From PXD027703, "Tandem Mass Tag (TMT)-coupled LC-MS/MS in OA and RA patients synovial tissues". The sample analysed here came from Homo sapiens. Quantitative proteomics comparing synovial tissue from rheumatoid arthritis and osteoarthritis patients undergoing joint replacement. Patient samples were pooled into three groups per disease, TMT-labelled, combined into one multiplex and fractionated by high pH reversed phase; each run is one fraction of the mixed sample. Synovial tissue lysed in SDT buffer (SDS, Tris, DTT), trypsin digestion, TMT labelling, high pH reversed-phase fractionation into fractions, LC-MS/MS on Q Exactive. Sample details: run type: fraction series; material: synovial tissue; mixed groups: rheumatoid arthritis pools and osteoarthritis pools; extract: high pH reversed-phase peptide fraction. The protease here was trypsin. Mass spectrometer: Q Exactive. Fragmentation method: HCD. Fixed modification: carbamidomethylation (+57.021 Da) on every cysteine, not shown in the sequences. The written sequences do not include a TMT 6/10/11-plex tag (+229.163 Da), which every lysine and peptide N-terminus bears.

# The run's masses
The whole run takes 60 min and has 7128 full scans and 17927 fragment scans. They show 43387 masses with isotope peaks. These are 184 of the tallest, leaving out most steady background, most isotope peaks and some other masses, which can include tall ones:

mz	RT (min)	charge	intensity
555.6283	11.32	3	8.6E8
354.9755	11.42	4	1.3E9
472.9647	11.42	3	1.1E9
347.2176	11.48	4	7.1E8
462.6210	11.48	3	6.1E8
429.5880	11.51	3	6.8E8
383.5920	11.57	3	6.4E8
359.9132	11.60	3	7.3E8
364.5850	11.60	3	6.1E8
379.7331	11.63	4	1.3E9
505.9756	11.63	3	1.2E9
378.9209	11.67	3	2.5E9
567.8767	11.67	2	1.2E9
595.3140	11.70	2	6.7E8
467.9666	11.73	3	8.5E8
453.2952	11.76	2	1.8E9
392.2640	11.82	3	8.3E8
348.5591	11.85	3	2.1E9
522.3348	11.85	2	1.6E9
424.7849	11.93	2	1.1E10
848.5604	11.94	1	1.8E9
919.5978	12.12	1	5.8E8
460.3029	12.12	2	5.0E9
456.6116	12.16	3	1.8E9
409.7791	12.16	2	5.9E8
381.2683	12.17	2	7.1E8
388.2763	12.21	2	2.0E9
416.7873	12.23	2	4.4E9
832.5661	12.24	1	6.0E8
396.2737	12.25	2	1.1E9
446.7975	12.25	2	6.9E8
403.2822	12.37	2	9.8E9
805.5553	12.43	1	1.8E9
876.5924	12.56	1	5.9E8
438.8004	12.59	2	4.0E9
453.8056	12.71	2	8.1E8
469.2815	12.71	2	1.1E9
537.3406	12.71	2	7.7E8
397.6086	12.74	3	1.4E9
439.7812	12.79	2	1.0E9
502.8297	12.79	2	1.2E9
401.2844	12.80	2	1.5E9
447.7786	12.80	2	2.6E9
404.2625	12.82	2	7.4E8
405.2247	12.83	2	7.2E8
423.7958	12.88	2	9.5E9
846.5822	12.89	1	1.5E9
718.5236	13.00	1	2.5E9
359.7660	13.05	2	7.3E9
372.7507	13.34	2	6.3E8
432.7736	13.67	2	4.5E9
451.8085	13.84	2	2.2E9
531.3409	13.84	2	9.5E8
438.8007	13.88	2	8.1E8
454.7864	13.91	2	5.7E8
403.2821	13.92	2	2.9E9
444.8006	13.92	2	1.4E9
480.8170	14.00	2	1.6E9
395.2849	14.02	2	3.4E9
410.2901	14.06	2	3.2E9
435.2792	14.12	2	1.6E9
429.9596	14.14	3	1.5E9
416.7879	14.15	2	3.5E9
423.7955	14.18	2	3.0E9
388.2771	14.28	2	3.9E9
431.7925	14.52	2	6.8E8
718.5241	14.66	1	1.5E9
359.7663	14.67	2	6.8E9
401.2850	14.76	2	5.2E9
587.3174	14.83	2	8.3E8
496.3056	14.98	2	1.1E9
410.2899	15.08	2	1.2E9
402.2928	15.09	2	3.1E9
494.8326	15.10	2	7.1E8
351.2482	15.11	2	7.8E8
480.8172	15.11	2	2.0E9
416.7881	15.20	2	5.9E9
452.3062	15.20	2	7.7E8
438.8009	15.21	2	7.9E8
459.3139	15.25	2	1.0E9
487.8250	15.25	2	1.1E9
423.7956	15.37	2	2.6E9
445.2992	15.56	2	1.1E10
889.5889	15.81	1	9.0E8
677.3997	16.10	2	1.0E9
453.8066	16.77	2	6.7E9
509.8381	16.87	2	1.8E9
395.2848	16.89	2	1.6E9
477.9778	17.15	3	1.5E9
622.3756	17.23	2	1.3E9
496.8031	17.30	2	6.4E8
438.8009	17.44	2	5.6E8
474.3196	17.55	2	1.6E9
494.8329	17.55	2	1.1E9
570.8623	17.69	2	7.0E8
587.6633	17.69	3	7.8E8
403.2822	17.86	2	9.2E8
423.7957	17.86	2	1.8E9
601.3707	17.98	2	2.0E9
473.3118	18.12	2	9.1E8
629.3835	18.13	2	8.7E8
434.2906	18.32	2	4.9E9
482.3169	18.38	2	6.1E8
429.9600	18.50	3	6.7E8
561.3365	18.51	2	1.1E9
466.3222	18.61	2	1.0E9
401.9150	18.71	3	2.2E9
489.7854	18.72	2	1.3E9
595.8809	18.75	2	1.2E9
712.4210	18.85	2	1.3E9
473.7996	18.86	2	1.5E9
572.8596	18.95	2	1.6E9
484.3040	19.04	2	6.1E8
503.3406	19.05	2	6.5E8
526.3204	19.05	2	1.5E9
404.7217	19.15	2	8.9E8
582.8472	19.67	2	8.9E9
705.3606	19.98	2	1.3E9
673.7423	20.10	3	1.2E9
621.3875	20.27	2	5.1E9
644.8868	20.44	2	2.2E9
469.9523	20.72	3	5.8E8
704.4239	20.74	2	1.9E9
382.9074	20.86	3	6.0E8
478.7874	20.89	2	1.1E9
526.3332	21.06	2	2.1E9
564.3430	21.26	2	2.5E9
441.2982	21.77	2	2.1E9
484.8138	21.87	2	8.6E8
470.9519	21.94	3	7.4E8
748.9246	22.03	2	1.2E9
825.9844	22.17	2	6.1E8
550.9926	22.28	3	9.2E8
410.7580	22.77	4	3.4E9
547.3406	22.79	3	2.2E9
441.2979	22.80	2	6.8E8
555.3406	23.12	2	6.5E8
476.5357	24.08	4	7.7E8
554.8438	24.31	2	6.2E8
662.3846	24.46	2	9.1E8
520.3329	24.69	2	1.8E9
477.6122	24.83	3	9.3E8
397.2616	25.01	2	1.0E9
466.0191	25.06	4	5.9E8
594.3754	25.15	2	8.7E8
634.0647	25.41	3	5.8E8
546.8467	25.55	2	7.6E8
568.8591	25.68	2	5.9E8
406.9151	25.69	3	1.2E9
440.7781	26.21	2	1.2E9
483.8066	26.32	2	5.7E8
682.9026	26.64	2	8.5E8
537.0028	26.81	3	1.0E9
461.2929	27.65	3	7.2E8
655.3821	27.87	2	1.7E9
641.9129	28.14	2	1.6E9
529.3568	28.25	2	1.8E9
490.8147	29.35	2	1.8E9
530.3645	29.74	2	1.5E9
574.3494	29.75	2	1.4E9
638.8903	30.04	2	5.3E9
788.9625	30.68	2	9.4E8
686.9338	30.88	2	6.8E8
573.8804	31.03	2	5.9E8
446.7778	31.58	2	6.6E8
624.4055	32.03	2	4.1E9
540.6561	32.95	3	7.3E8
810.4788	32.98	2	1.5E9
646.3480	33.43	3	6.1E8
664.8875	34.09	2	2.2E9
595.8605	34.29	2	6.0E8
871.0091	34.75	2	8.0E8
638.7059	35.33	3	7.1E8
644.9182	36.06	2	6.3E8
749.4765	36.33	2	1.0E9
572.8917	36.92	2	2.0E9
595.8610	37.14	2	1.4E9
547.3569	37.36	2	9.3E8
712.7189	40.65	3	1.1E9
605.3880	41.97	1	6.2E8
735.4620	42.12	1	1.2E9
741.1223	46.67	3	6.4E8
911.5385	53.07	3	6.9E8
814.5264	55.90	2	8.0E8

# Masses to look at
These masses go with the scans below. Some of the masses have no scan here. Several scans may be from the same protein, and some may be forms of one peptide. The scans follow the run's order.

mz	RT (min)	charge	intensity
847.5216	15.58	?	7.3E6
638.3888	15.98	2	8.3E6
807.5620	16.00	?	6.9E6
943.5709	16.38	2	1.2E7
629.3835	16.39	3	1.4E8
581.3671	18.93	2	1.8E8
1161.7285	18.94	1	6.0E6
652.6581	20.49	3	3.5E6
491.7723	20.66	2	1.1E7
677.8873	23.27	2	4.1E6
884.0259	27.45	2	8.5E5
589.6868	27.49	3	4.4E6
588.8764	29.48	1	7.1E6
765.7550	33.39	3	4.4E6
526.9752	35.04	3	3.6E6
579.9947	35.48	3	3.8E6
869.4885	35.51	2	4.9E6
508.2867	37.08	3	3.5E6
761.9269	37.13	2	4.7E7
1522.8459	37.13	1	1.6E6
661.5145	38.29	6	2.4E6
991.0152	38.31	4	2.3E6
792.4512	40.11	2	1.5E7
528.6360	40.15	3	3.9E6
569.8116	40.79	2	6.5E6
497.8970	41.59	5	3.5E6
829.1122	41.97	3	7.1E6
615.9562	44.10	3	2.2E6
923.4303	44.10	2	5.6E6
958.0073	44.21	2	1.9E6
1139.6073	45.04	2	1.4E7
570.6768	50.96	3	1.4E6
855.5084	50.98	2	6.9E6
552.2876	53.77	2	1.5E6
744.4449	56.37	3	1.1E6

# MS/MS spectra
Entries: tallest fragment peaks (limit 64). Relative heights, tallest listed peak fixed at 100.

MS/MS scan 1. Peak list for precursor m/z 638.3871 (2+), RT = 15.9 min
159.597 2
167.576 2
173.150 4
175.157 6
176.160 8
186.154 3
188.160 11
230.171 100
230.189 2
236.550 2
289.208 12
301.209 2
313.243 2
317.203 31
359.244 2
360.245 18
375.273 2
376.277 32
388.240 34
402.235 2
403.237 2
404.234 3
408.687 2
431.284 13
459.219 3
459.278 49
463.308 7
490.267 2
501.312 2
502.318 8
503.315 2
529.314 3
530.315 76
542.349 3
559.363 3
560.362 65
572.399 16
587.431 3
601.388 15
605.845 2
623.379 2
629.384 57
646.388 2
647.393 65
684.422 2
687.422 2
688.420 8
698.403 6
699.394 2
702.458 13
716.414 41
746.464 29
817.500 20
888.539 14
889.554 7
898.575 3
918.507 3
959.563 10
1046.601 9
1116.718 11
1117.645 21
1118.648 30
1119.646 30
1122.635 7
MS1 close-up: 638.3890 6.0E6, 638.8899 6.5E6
Identified fragments: {"376.28": "y1", "463.31": "y2", "560.36": "y3", "647.39": "y4", "746.46": "y5", "817.50": "y6", "888.54": "y7", "317.20": "b1", "388.24": "b2", "459.28": "b3", "530.32": "b4", "629.38": "b5", "716.41": "b6", "542.35": "y3-H2O", "698.40": "b6-H2O", "289.21": "a1", "360.25": "a2", "431.28": "a3", "502.32": "a4", "601.39": "a5", "688.42": "a6", "230.17": "intact tag"}
Best match: SAAAVSPSK
Chance of being right: 0.99
Protein: Reticulon-4 (RTN4, Q9NQC3)

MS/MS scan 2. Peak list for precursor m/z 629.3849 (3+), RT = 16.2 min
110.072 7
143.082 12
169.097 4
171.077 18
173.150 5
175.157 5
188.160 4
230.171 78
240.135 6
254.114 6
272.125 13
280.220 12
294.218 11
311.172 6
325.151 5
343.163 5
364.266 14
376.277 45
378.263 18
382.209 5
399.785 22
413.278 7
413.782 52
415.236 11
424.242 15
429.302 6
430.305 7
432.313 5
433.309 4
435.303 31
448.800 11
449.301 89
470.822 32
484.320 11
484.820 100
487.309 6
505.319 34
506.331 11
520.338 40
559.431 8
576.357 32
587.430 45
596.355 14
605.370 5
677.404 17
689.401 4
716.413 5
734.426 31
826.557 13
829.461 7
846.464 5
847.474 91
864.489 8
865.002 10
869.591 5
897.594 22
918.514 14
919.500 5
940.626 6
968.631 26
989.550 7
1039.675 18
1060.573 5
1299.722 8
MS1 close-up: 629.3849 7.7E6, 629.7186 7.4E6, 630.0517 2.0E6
Identified fragments: {"376.28": "y1", "505.32": "y2", "576.36": "y3", "677.40": "y4", "734.43": "y5", "847.47": "y6", "424.24": "y6++", "918.51": "y7", "989.55": "y8", "1299.72": "y12", "587.43": "b1", "294.22": "b1++", "378.26": "b3++", "826.56": "b4", "413.78": "b4++", "897.59": "b5", "449.30": "b5++", "968.63": "b6", "484.82": "b6++", "1039.68": "b7", "520.34": "b7++", "605.37": "b9++", "487.31": "y2-H2O", "716.41": "y5-H2O", "829.46": "y6-H2O", "415.24": "y6-H2O++", "559.43": "a1", "143.08": "int(AA)", "169.10": "int(PA)", "171.08": "int(P[Oxidation]G)", "240.14": "int(PAA)", "254.11": "int(P[Oxidation]GT-H2O)", "272.13": "int(P[Oxidation]GT)", "311.17": "int(PAAA)", "343.16": "int(AP[Oxidation]GT)", "382.21": "int(PAAAA)", "230.17": "intact tag"}
Best match: KPAAAAAP[Oxidation]GTAEK
Chance of being right: 0.90
Protein: Serpin H1 (SERPINH1, P50454)

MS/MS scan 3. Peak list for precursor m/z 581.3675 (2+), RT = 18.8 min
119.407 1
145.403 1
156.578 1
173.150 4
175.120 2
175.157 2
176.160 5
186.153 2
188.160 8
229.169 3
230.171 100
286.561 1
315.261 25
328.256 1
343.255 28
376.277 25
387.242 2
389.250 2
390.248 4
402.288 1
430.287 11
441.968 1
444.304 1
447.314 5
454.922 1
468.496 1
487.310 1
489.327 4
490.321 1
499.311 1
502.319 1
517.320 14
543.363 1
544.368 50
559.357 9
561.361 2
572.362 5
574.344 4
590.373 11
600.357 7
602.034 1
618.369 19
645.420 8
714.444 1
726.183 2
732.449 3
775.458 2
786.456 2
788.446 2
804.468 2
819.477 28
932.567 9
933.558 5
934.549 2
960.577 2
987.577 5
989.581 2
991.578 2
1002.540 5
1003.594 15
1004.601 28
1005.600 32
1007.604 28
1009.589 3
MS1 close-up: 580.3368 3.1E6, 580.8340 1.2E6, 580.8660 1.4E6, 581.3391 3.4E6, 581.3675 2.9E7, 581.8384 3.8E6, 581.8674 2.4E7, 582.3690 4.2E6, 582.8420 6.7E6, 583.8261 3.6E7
Identified fragments: {"376.28": "y1", "447.31": "y2", "544.37": "y3", "645.42": "y4", "732.45": "y5", "819.48": "y6", "343.26": "b1", "430.29": "b2", "517.32": "b3", "618.37": "b4", "786.46": "b6", "714.44": "y5-H2O", "499.31": "b3-H2O", "600.36": "b4-H2O", "315.26": "a1", "489.33": "a3", "590.37": "a4", "572.36": "precursor-H2O++", "230.17": "intact tag"}
Best match: ISSTPAK
Chance of being right: 0.99
Protein: Basement membrane-specific heparan sulfate proteoglycan core protein (HSPG2, P98160)

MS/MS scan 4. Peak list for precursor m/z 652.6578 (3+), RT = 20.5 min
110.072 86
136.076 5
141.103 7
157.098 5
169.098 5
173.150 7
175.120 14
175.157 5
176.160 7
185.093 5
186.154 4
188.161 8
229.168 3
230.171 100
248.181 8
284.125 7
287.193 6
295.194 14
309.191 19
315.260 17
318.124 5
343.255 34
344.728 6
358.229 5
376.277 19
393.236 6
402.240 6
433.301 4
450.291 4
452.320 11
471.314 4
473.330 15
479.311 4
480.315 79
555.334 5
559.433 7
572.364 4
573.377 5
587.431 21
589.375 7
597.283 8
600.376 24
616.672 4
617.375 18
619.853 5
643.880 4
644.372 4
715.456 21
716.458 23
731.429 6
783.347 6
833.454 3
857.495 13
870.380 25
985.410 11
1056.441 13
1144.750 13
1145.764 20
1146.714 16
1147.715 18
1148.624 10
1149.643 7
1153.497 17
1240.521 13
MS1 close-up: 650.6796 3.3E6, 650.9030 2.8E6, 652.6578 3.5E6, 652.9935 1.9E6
Identified fragments: {"175.12": "y1", "597.28": "y4", "783.35": "y6", "870.38": "y7", "985.41": "y8", "1056.44": "y9", "1153.50": "y10", "1240.52": "y11", "343.26": "b1", "480.32": "b2", "617.38": "b3", "309.19": "b3++", "402.24": "b5++", "318.12": "y2-NH3", "393.24": "b5-H2O++", "315.26": "a1", "452.32": "a2", "589.38": "a3", "141.10": "int(PA-CO)", "157.10": "int(SP-CO)", "169.10": "int(PA)", "185.09": "int(SP)", "284.13": "int(PAD)", "110.07": "imm. H", "136.08": "imm. Y", "230.17": "intact tag"}
Best match: LHHVSPADSGEYVCR
Chance of being right: 0.99
Protein: Basement membrane-specific heparan sulfate proteoglycan core protein (HSPG2, P98160)

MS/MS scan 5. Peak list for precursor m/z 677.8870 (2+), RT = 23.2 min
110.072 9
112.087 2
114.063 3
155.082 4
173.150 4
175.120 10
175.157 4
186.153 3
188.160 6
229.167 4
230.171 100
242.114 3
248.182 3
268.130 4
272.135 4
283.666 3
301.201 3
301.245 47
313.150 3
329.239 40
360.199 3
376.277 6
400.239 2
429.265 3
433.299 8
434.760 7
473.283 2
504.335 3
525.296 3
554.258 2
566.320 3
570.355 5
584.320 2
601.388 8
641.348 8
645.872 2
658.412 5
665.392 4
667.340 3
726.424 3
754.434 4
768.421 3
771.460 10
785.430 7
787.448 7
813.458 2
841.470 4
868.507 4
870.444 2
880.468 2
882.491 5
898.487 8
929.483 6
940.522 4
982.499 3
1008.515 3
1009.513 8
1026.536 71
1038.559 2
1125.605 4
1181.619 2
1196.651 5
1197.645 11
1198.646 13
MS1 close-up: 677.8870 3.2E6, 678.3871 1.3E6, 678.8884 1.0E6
Identified fragments: {"175.12": "y1", "360.20": "y3", "473.28": "y4", "785.43": "y7", "929.48": "y9", "1026.54": "y10", "329.24": "b1", "882.49": "b7", "272.14": "y2-NH3", "1009.51": "y10-NH3", "301.25": "a1", "242.11": "int(PGS)", "313.15": "int(PTN)", "554.26": "int(PGSPTN)", "112.09": "imm. R-NH3", "230.17": "intact tag"}
Best match: VPGSPTNLANR
Chance of being right: 0.99
Protein: Basement membrane-specific heparan sulfate proteoglycan core protein (HSPG2, P98160)

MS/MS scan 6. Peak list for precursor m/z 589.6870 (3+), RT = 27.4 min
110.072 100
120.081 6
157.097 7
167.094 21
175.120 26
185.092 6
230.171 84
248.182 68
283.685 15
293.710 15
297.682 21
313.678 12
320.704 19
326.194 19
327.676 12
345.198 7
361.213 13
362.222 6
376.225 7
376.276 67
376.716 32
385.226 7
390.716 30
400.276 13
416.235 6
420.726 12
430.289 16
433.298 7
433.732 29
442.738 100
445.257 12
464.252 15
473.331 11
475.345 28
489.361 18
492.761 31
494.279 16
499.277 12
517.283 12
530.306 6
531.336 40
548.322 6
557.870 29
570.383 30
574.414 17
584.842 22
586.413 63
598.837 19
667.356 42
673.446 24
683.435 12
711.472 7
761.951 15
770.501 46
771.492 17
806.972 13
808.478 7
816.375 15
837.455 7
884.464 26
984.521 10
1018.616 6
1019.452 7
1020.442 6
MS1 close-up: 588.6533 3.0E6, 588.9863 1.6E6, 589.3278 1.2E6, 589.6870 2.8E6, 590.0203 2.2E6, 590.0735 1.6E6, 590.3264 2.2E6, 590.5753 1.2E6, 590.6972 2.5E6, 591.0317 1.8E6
Identified fragments: {"376.28": "y1", "489.36": "y2", "586.41": "y3", "293.71": "y3++", "673.45": "y4", "770.50": "y5", "430.29": "b2", "531.34": "b3", "385.23": "b5++", "884.46": "b6", "442.74": "b6++", "499.28": "b7++", "433.73": "b6-H2O++", "157.10": "int(PS-CO)", "185.09": "int(PS)", "110.07": "imm. H", "230.17": "intact tag"}
Best match: TVTHTDLPSPLK
Chance of being right: 0.99
Protein: Immunoglobulin heavy constant mu (IGHM, P01871) (or a close relative)

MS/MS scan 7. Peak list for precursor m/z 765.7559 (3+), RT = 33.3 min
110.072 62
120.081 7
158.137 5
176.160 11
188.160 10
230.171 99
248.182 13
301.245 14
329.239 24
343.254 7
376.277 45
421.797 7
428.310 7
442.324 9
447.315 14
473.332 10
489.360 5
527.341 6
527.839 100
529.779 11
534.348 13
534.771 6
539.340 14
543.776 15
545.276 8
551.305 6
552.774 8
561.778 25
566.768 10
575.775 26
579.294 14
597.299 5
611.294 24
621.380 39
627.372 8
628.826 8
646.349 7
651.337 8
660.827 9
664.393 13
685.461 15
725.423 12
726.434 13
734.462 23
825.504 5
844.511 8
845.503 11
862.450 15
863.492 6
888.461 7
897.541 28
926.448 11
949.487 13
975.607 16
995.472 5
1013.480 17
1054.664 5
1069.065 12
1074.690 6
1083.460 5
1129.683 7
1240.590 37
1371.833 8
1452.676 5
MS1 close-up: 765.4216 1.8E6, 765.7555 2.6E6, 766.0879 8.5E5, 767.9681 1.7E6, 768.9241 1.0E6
Identified fragments: {"376.28": "y1", "447.32": "y2", "534.35": "y3", "621.38": "y4", "734.46": "y5", "975.61": "y7", "551.31": "b3", "664.39": "b4", "926.45": "b6", "1013.48": "b7", "575.78": "b8++", "611.29": "b9++", "660.83": "b10++", "844.51": "y6-H2O", "845.50": "y6-NH3", "862.45": "b6-CH4SO", "949.49": "b7-CH4SO", "995.47": "b7-H2O", "566.77": "b8-H2O++", "110.07": "imm. H", "230.17": "intact tag"}
Best match: TYGLM[Oxidation]DSHAVLQISSAK
Chance of being right: 0.99
Protein: Basement membrane-specific heparan sulfate proteoglycan core protein (HSPG2, P98160)

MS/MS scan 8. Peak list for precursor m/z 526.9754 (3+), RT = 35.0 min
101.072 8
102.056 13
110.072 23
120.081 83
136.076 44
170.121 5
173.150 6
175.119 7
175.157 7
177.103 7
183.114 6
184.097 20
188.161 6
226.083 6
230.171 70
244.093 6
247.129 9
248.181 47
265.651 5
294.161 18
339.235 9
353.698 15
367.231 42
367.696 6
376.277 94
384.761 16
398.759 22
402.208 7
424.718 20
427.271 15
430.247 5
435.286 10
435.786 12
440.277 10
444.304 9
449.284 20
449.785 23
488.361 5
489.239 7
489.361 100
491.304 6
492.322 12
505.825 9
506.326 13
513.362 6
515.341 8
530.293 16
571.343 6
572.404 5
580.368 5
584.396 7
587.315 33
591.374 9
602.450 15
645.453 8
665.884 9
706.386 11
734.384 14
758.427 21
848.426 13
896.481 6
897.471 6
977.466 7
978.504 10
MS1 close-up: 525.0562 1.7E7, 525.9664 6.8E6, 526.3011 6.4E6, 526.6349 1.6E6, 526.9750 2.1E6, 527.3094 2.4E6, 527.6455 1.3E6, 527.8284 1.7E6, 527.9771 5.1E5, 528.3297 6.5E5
Identified fragments: {"376.28": "y1", "489.36": "y2", "602.45": "y3", "367.23": "b1", "530.29": "b2", "265.65": "b2++", "587.32": "b3", "294.16": "b3++", "734.38": "b4", "367.70": "b4++", "848.43": "b5", "424.72": "b5++", "977.47": "b6", "489.24": "b6++", "339.24": "a1", "706.39": "a4", "226.08": "int(NE-H2O)", "244.09": "int(NE)", "102.06": "imm. E", "110.07": "imm. H", "120.08": "imm. F", "136.08": "imm. Y", "230.17": "intact tag"}
Best match: HYGFNEILK
Chance of being right: 0.99
Protein: TBC1 domain family member 15 (TBC1D15, Q8TC07)

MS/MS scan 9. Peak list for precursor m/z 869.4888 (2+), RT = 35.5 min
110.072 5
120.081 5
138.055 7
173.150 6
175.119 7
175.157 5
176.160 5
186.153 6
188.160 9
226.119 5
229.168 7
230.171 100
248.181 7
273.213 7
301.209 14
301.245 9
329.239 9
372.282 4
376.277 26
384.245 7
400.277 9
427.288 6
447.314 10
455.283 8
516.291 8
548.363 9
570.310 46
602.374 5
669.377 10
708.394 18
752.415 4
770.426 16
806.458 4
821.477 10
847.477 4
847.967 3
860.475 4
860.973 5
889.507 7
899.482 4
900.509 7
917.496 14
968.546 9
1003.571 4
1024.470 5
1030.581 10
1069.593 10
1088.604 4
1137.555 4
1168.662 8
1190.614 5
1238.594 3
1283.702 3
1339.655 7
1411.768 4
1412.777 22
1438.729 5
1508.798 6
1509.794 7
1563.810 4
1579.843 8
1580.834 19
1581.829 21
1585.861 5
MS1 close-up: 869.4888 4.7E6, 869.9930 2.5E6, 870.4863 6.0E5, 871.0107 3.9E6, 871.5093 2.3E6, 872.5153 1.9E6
Identified fragments: {"376.28": "y1", "447.31": "y2", "548.36": "y3", "708.39": "y4", "821.48": "y5", "968.55": "y6", "1069.59": "y7", "1168.66": "y8", "384.25": "b2", "455.28": "b3", "570.31": "b4", "669.38": "b5", "770.43": "b6", "917.50": "b7", "1030.58": "b8", "1190.61": "b9", "752.42": "b6-H2O", "899.48": "b7-H2O", "427.29": "a3", "860.48": "precursor-H2O++", "860.97": "precursor-NH3++", "120.08": "imm. F", "230.17": "intact tag"}
Best match: PGADVTFICTAK
Chance of being right: 0.99
Protein: Basement membrane-specific heparan sulfate proteoglycan core protein (HSPG2, P98160)

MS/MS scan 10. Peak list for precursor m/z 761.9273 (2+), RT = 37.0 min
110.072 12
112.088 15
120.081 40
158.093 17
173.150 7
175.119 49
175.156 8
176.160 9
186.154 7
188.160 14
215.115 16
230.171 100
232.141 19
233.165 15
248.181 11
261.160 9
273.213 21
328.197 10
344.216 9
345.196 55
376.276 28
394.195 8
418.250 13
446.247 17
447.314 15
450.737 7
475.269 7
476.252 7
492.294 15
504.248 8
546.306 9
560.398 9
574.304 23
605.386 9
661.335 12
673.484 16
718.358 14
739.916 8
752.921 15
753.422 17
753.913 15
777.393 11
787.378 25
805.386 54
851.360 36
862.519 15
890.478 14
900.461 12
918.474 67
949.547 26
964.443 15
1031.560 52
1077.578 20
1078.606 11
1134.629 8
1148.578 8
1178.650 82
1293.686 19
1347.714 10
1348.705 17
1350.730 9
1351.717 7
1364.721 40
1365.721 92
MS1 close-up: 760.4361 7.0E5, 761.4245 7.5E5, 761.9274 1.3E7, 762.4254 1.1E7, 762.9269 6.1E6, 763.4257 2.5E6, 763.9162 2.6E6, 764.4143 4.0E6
Identified fragments: {"175.12": "y1", "232.14": "y2", "492.29": "y4", "605.39": "y5", "862.52": "y8", "949.55": "y9", "1178.65": "y11", "345.20": "b1", "446.25": "b2", "574.30": "b3", "661.34": "b4", "718.36": "b5", "805.39": "b6", "918.47": "b7", "1031.56": "b8", "158.09": "y1-NH3", "215.12": "y2-NH3", "328.20": "y3-NH3", "787.38": "b6-H2O", "900.46": "b7-H2O", "418.25": "a2", "546.31": "a3", "777.39": "a6", "890.48": "a7", "752.92": "precursor-H2O++", "753.42": "precursor-NH3++", "233.17": "int(LF-CO)", "261.16": "int(LF)", "112.09": "imm. R-NH3", "120.08": "imm. F", "230.17": "intact tag"}
Best match: DTQSGSLLFIGR
Chance of being right: 0.99
Protein: Serpin H1 (SERPINH1, P50454)

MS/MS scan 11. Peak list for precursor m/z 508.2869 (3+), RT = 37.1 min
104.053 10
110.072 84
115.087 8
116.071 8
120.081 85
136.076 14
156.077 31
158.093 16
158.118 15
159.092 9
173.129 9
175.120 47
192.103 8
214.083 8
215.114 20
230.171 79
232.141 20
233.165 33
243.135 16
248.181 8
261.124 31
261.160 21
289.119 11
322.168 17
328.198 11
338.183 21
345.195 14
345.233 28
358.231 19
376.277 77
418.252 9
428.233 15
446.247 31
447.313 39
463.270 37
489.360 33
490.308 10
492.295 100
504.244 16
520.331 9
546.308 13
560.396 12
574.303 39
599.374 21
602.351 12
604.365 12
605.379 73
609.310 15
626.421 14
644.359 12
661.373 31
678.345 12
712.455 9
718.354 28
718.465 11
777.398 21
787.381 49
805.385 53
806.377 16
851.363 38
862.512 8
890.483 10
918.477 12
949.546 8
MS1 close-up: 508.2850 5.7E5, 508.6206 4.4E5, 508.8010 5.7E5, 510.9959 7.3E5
The same neutral mass as scan 10, at another charge and at about the same time. Recurring here: that scan's b6, b7, y1, y2, y4, y5, y8 and y9.
Identified fragments: {"175.12": "y1", "232.14": "y2", "492.30": "y4", "605.38": "y5", "718.47": "y6", "862.51": "y8", "949.55": "y9", "345.20": "b1", "446.25": "b2", "574.30": "b3", "718.35": "b5", "805.39": "b6", "918.48": "b7", "158.09": "y1-NH3", "215.11": "y2-NH3", "328.20": "y3-NH3", "428.23": "b2-H2O", "787.38": "b6-H2O", "418.25": "a2", "546.31": "a3", "777.40": "a6", "890.48": "a7", "233.17": "int(LF-CO)", "261.16": "int(LF)", "120.08": "imm. F", "230.17": "intact tag"}
Best match: DTQSGSLLFIGR
Chance of being right: 0.99
Protein: Serpin H1 (SERPINH1, P50454)

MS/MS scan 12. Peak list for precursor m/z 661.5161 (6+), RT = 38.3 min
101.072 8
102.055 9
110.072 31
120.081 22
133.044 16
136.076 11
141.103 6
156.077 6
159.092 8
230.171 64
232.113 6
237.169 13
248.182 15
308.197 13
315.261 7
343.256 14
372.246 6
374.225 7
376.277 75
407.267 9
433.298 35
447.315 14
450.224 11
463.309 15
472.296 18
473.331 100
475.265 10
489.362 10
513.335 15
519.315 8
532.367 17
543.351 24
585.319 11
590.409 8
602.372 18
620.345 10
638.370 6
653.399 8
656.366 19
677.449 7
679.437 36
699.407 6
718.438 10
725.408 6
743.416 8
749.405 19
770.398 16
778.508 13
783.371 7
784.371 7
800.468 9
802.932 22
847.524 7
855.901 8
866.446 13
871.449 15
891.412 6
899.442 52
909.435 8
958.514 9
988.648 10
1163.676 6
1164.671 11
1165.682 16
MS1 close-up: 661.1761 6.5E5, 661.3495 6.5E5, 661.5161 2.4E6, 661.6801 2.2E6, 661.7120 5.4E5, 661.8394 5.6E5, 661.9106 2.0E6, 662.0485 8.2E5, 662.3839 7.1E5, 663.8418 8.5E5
Identified fragments: {"376.28": "y1", "513.34": "y2", "699.41": "y3", "800.47": "y4", "802.93": "y12++", "343.26": "b1", "472.30": "b2", "743.42": "b5", "958.51": "b7", "638.37": "b4-H2O", "725.41": "b5-H2O", "315.26": "a1", "101.07": "imm. Q", "102.06": "imm. E", "110.07": "imm. H", "133.04": "imm. C(cam)", "159.09": "imm. W", "230.17": "intact tag"}
Best match: IEPSSSQVAEGQTLDLNCVVPGQSHAQVTWHK picked at isotope +3
Chance of being right: 0.85
Protein: Basement membrane-specific heparan sulfate proteoglycan core protein (HSPG2, P98160)

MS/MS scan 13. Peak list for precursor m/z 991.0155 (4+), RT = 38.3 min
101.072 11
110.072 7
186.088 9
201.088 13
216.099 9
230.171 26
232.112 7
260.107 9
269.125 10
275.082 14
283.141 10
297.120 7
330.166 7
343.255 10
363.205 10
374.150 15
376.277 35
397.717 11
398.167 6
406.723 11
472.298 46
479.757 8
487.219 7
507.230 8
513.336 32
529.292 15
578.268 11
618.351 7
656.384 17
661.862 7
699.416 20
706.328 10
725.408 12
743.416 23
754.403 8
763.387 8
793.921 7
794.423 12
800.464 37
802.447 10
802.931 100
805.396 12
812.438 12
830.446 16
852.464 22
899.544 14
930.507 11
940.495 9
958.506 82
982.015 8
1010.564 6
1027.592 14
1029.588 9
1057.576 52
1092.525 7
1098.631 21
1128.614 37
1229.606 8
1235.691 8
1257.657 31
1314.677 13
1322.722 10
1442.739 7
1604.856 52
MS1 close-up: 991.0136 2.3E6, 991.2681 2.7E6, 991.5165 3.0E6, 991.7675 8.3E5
Identified fragments: {"376.28": "y1", "513.34": "y2", "699.42": "y3", "800.46": "y4", "1027.59": "y6", "1098.63": "y7", "1235.69": "y8", "618.35": "y8++", "1322.72": "y9", "661.86": "y9++", "754.40": "y11++", "1604.86": "y12", "802.93": "y12++", "852.46": "y13++", "982.02": "y15++", "343.26": "b1", "472.30": "b2", "656.38": "b4", "743.42": "b5", "830.45": "b6", "958.51": "b7", "1057.58": "b8", "1128.61": "b9", "1257.66": "b10", "1314.68": "b11", "1442.74": "b12", "1010.56": "y6-NH3", "793.92": "y12-H2O++", "794.42": "y12-NH3++", "725.41": "b5-H2O", "812.44": "b6-H2O", "940.50": "b7-H2O", "930.51": "a7", "1029.59": "a8", "186.09": "int(GQ)", "201.09": "int(AE)", "216.10": "int(SQ)", "232.11": "int(CV-CO)", "260.11": "int(CV)", "275.08": "int(NC)", "283.14": "int(PGQ)", "330.17": "int(TLD)", "374.15": "int(NCV)", "487.22": "int(PSSSQ)", "507.23": "int(PGQSH)", "578.27": "int(PGQSHA)", "101.07": "imm. Q", "110.07": "imm. H", "230.17": "intact tag"}
Best match: IEPSSSQVAEGQTLDLNCVVPGQSHAQVTWHK
Chance of being right: 0.99
Protein: Basement membrane-specific heparan sulfate proteoglycan core protein (HSPG2, P98160)

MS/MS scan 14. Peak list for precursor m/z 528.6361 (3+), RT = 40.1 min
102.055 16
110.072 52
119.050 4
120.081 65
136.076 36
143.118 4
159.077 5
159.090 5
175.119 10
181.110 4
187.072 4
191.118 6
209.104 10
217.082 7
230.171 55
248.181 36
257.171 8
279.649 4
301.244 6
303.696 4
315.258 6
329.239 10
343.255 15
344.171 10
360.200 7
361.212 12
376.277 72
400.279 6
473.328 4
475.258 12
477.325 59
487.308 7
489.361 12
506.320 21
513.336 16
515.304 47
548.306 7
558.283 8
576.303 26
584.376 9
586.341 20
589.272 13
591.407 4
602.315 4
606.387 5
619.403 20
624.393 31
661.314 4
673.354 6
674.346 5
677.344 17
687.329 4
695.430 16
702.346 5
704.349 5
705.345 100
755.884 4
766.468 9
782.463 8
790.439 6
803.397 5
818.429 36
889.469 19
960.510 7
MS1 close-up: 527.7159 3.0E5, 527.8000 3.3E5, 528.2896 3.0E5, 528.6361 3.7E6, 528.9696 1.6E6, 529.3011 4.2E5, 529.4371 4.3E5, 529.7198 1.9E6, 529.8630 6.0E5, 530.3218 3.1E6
Identified fragments: {"376.28": "y1", "477.33": "y2", "624.39": "y3", "695.43": "y4", "766.47": "y5", "361.21": "b1", "475.26": "b2", "576.30": "b3", "705.35": "b4", "818.43": "b5", "889.47": "b6", "960.51": "b7", "606.39": "y3-H2O", "303.70": "y3-H2O++", "687.33": "b4-H2O", "548.31": "a3", "790.44": "a5", "102.06": "imm. E", "120.08": "imm. F", "230.17": "intact tag"}
Best match: MNTELAAFTK
Chance of being right: 0.99
Protein: Protein S100-A11 (S100A11, P31949)

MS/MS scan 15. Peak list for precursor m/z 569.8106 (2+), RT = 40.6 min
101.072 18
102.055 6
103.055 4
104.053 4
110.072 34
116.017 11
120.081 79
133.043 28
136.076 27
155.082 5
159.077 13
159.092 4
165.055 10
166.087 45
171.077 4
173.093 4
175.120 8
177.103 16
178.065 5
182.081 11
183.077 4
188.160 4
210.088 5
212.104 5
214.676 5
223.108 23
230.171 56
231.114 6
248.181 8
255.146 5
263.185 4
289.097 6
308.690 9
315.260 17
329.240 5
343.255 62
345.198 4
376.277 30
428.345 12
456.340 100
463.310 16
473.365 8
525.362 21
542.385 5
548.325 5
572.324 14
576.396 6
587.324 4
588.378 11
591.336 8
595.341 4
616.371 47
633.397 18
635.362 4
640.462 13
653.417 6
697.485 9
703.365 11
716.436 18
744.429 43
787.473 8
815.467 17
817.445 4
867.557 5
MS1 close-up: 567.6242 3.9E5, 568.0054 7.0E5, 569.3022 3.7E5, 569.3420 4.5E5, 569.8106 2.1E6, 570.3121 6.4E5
Identified fragments: {"166.09": "y1", "223.11": "y2", "343.26": "b1", "456.34": "b2", "616.37": "b3", "744.43": "b4", "815.47": "b5", "315.26": "a1", "428.35": "a2", "588.38": "a3", "716.44": "a4", "787.47": "a5", "155.08": "int(AT-H2O)", "159.08": "int(TG)", "173.09": "int(AT)", "289.10": "int(CQ)", "101.07": "imm. Q", "120.08": "imm. F", "133.04": "imm. C(cam)", "230.17": "intact tag"}
Best match: LICQATGF
Chance of being right: 0.99
Protein: Immunoglobulin heavy constant mu (IGHM, P01871) (or a close relative)

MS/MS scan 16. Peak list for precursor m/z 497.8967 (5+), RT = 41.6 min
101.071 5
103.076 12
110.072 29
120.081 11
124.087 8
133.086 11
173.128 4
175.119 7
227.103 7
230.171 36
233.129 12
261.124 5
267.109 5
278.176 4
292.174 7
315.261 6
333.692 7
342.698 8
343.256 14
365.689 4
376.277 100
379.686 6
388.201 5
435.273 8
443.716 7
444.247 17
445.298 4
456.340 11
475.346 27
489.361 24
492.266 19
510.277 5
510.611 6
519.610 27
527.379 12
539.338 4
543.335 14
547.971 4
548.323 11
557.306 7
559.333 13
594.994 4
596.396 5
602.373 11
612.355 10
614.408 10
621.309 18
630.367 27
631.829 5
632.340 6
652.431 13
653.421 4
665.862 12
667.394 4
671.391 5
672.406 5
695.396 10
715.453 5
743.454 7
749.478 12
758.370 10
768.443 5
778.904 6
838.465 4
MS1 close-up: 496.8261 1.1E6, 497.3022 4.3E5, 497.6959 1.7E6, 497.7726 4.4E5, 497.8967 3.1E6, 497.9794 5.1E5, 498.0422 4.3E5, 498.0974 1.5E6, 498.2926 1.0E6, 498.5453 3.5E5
Identified fragments: none made
Best match: none found

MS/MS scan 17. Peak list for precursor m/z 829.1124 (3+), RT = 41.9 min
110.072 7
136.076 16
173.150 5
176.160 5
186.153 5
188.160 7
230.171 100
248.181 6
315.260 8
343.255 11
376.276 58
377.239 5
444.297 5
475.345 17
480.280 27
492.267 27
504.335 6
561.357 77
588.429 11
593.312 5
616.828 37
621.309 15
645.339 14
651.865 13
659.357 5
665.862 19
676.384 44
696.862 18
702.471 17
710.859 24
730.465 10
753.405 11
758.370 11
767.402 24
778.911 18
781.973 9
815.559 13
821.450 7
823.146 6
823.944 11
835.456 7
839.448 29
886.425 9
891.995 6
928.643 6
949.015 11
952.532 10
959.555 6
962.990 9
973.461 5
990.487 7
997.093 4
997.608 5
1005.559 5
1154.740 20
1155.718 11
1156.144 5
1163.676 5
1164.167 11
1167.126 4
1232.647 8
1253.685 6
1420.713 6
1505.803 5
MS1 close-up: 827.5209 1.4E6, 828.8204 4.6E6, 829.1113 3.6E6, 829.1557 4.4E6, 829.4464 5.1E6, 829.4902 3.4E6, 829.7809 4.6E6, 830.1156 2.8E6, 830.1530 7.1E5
Identified fragments: {"376.28": "y1", "504.34": "y2", "561.36": "y3", "676.38": "y4", "839.45": "y5", "952.53": "y6", "1253.69": "y9", "343.26": "b1", "959.56": "b6", "480.28": "b6++", "1232.65": "b9", "616.83": "b9++", "645.34": "b10++", "1420.71": "b11", "710.86": "b11++", "767.40": "b12++", "823.94": "b13++", "962.99": "b15++", "659.36": "y4-NH3", "315.26": "a1", "136.08": "imm. Y", "230.17": "intact tag"}
Best match: ITFRPDSADGMLLYN[Deamidated]GQK
Chance of being right: 0.99
Protein: Basement membrane-specific heparan sulfate proteoglycan core protein (HSPG2, P98160)

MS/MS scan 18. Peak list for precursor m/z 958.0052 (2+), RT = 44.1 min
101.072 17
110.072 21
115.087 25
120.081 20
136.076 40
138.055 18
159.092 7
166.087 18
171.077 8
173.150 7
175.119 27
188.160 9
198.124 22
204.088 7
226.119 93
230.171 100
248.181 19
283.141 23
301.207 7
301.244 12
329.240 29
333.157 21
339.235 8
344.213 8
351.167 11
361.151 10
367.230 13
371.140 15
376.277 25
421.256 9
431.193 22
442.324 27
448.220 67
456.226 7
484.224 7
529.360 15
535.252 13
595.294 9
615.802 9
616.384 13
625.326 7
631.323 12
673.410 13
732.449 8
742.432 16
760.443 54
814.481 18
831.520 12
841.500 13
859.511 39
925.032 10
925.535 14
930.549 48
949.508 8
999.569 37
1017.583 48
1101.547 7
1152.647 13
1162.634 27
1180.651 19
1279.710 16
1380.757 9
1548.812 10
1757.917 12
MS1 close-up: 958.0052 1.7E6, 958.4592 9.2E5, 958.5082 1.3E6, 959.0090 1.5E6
Identified fragments: {"166.09": "y1", "351.17": "y3", "448.22": "y4", "535.25": "y5", "329.24": "b1", "442.32": "b2", "529.36": "b3", "616.38": "b4", "673.41": "b5", "760.44": "b6", "859.51": "b7", "930.55": "b8", "1017.58": "b9", "1180.65": "b10", "1279.71": "b11", "1380.76": "b12", "333.16": "y3-H2O", "431.19": "y4-NH3", "742.43": "b6-H2O", "841.50": "b7-H2O", "999.57": "b9-H2O", "1162.63": "b10-H2O", "301.24": "a1", "732.45": "a6", "831.52": "a7", "1152.65": "a10", "198.12": "int(PQ-CO)", "226.12": "int(PQ)", "283.14": "int(PQG)", "101.07": "imm. Q", "120.08": "imm. F", "136.08": "imm. Y", "230.17": "intact tag"}
Best match: VISSGSVASYVTSPQGF
Chance of being right: 0.99
Protein: Basement membrane-specific heparan sulfate proteoglycan core protein (HSPG2, P98160)

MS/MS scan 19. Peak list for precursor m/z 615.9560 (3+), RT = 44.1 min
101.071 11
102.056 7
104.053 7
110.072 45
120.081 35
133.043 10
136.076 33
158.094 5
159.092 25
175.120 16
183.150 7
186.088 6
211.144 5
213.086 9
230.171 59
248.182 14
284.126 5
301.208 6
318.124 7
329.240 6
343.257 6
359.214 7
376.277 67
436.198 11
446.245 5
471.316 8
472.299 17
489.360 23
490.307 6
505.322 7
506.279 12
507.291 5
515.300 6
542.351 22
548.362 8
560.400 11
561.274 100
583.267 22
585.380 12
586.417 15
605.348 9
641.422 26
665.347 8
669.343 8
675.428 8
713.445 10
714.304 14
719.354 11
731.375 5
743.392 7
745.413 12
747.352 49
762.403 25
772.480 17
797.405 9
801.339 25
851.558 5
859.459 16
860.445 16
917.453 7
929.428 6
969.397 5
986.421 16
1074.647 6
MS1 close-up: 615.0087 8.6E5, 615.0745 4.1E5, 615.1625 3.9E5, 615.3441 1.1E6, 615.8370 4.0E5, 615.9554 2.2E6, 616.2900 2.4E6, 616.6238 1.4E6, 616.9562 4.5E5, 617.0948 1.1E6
Identified fragments: {"175.12": "y1", "436.20": "y3", "583.27": "y4", "714.30": "y5", "801.34": "y6", "986.42": "y8", "359.21": "b1", "446.25": "b2", "561.27": "b3", "747.35": "b4", "860.45": "b5", "917.45": "b6", "158.09": "y1-NH3", "318.12": "y2-NH3", "969.40": "y8-NH3", "719.35": "a4", "101.07": "imm. Q", "102.06": "imm. E", "104.05": "imm. M", "120.08": "imm. F", "133.04": "imm. C(cam)", "159.09": "imm. W", "230.17": "intact tag"}
Best match: ESDWLGQSMFTCR
Chance of being right: 0.99
Protein: Immunoglobulin heavy constant mu (IGHM, P01871)
Looks chimeric with: LEICNLTPDALK (3+, m/z 615.69): y1 376.28, b2 472.30, y2 489.36, y3 560.40, b3 585.38, y4 675.43, b4 745.41, y5 772.48, b5 859.46

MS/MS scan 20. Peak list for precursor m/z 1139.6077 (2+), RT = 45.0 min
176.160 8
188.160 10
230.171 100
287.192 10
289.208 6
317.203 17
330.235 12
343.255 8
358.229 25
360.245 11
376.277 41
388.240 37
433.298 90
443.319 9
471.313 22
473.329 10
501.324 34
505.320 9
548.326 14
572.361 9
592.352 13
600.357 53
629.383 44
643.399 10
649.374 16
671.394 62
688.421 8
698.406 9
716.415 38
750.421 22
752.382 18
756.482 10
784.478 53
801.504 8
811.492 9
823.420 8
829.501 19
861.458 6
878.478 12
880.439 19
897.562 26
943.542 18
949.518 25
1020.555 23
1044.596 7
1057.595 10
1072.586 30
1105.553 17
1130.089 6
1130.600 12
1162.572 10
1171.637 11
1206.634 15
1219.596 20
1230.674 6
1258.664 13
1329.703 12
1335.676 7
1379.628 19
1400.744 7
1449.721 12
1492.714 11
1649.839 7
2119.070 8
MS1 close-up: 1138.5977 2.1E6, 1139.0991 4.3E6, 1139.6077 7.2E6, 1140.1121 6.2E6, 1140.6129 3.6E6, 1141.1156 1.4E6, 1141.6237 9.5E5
Identified fragments: {"376.28": "y1", "433.30": "y2", "548.33": "y3", "649.37": "y4", "750.42": "y5", "878.48": "y6", "949.52": "y7", "1020.56": "y8", "1206.63": "y9", "1335.68": "y10", "1449.72": "y11", "1649.84": "y13", "317.20": "b1", "388.24": "b2", "501.32": "b3", "629.38": "b4", "716.42": "b5", "829.50": "b6", "943.54": "b7", "1072.59": "b8", "1258.66": "b9", "1329.70": "b10", "1400.74": "b11", "861.46": "y6-NH3", "880.44": "y14-H2O++", "698.41": "b5-H2O", "811.49": "b6-H2O", "289.21": "a1", "360.25": "a2", "473.33": "a3", "688.42": "a5", "801.50": "a6", "1044.60": "a8", "1230.67": "a9", "1130.60": "precursor-H2O++", "230.17": "intact tag"}
Best match: SALQSINEWAAQTTDGK
Chance of being right: 0.99
Protein: Serpin H1 (SERPINH1, P50454)

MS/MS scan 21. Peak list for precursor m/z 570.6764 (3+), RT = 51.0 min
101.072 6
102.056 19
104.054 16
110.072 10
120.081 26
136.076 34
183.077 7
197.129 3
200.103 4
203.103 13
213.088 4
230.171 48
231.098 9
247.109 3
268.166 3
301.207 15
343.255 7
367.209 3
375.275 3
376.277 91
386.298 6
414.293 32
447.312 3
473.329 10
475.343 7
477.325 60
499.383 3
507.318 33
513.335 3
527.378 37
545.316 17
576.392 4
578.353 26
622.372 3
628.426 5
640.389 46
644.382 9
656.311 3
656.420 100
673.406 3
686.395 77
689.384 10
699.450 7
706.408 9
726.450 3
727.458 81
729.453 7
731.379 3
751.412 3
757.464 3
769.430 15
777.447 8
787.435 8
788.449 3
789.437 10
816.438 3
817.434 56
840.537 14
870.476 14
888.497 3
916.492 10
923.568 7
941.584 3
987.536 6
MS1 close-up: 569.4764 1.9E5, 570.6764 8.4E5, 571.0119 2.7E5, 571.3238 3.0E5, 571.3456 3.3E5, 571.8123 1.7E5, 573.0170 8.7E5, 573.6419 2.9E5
Identified fragments: {"376.28": "y1", "477.33": "y2", "640.39": "y3", "769.43": "y4", "870.48": "y5", "301.21": "b1", "414.29": "b2", "527.38": "b3", "656.42": "b4", "727.46": "b5", "840.54": "b6", "941.58": "b7", "622.37": "y3-H2O", "386.30": "a2", "499.38": "a3", "628.43": "a4", "203.10": "int(TE-CO)", "213.09": "int(TE-H2O)", "231.10": "int(TE)", "102.06": "imm. E", "136.08": "imm. Y", "230.17": "intact tag"}
Best match: ALIEAITEYTK
Chance of being right: 0.99
Protein: Diablo IAP-binding mitochondrial protein (DIABLO, Q9NR28)

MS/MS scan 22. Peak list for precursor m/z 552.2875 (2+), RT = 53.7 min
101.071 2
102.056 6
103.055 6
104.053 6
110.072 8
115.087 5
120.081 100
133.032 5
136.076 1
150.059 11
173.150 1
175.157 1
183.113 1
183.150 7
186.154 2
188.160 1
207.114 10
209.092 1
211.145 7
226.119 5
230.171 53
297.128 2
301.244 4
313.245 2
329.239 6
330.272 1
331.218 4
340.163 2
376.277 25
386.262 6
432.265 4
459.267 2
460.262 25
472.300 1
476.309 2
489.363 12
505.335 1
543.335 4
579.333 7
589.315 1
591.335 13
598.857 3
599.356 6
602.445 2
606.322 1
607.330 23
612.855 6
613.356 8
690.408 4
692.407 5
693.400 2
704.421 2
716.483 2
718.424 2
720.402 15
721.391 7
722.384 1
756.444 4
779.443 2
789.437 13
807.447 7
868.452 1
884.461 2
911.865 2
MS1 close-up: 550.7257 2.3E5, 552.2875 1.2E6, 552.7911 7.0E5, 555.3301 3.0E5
Identified fragments: {"150.06": "y1", "297.13": "y2", "331.22": "b1", "460.26": "b2", "607.33": "b3", "807.45": "b5", "589.32": "b3-H2O", "789.44": "b5-H2O", "432.27": "a2", "579.33": "a3", "102.06": "imm. E", "104.05": "imm. M", "120.08": "imm. F", "230.17": "intact tag"}
Best match: TEFLSFM
Chance of being right: 0.98
Protein: Protein S100-A11 (S100A11, P31949)

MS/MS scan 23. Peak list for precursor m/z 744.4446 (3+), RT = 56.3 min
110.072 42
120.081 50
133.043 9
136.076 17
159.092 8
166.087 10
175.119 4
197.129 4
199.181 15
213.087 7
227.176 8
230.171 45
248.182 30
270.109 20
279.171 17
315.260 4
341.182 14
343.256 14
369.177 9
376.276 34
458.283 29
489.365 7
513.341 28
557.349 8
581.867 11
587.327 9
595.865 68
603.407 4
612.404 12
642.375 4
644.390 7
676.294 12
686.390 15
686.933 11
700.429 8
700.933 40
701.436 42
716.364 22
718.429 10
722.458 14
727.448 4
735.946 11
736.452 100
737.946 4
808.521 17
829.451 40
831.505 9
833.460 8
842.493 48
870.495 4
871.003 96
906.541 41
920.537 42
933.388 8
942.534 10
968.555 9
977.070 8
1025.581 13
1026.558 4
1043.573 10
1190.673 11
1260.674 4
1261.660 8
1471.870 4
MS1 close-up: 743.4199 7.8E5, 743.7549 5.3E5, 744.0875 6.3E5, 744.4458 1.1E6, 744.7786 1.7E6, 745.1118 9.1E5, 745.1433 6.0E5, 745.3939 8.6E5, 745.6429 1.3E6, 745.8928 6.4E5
Identified fragments: {"166.09": "y1", "279.17": "y2", "343.26": "b1", "458.28": "b2", "557.35": "b3", "686.39": "b4", "833.46": "b5", "595.87": "b6++", "644.39": "b7++", "700.93": "b8++", "736.45": "b9++", "842.49": "b11++", "871.00": "b12++", "920.54": "b13++", "977.07": "b14++", "727.45": "b9-H2O++", "315.26": "a1", "199.18": "int(LL-CO)", "213.09": "int(PD)", "227.18": "int(LL)", "270.11": "int(PDG)", "369.18": "int(PDGV)", "120.08": "imm. F", "230.17": "intact tag", "701.44": "b8++ M+1"}
Best match: LDVEFKPLAPDGVLLF
Chance of being right: 0.99
Protein: Basement membrane-specific heparan sulfate proteoglycan core protein (HSPG2, P98160)

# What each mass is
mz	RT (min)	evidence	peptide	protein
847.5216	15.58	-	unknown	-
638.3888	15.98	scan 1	SAAAVSPSK	RTN4
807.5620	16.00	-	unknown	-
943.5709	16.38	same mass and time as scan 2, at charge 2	KPAAAAAP[Oxidation]GTAEK	SERPINH1
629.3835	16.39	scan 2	KPAAAAAP[Oxidation]GTAEK	SERPINH1
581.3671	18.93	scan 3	ISSTPAK	HSPG2
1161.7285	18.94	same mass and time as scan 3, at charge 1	ISSTPAK	HSPG2
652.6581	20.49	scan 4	LHHVSPADSGEYVCR	HSPG2
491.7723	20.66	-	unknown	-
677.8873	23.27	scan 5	VPGSPTNLANR	HSPG2
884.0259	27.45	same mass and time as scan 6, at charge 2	TVTHTDLPSPLK	IGHM (or a close relative)
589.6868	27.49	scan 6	TVTHTDLPSPLK	IGHM (or a close relative)
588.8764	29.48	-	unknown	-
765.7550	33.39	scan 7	TYGLM[Oxidation]DSHAVLQISSAK	HSPG2
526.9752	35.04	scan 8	HYGFNEILK	TBC1D15
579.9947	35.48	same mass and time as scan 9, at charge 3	PGADVTFICTAK	HSPG2
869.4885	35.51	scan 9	PGADVTFICTAK	HSPG2
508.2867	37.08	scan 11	DTQSGSLLFIGR	SERPINH1
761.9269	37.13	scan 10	DTQSGSLLFIGR	SERPINH1
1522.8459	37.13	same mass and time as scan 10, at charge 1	DTQSGSLLFIGR	SERPINH1
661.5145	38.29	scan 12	IEPSSSQVAEGQTLDLNCVVPGQSHAQVTWHK picked at isotope +3	HSPG2
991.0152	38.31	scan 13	IEPSSSQVAEGQTLDLNCVVPGQSHAQVTWHK	HSPG2
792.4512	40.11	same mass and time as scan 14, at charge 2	MNTELAAFTK	S100A11
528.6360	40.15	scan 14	MNTELAAFTK	S100A11
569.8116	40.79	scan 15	LICQATGF	IGHM (or a close relative)
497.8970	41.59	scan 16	unknown	-
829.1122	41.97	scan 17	ITFRPDSADGMLLYN[Deamidated]GQK	HSPG2
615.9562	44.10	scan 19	ESDWLGQSMFTCR	IGHM
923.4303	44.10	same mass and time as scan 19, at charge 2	ESDWLGQSMFTCR	IGHM
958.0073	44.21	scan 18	VISSGSVASYVTSPQGF	HSPG2
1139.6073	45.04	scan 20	SALQSINEWAAQTTDGK	SERPINH1
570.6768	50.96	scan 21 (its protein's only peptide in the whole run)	ALIEAITEYTK	DIABLO (rests on one peptide)
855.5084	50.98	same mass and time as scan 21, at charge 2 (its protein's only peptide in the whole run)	ALIEAITEYTK	DIABLO (rests on one peptide)
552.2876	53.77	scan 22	TEFLSFM	S100A11
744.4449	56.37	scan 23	LDVEFKPLAPDGVLLF	HSPG2

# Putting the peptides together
- Scans 2, 10, 11 and 20: 3 peptides of Serpin H1 (SERPINH1, P50454). These scans cover residues 23-35, 168-184 and 394-405 of its 418 residues.
- Scans 3, 4, 5, 7, 9, 12, 13, 17, 18 and 23: 9 peptides of Basement membrane-specific heparan sulfate proteoglycan core protein (HSPG2, P98160). These scans cover residues 168-184, 1785-1796, 2345-2376, 2780-2794, 3149-3155, 3160-3176, 3690-3707, 3709-3719 and 3953-3968 of its 4391 residues.
- Scans 6, 15 and 19: 3 peptides of Immunoglobulin heavy constant mu (IGHM, P01871). These scans cover residues 132-139, 186-198 and 304-315 of its 474 residues. 2 of the peptides could also come from a close relative.
- Scans 14 and 22: 2 peptides of Protein S100-A11 (S100A11, P31949). These scans cover residues 37-52 of its 105 residues.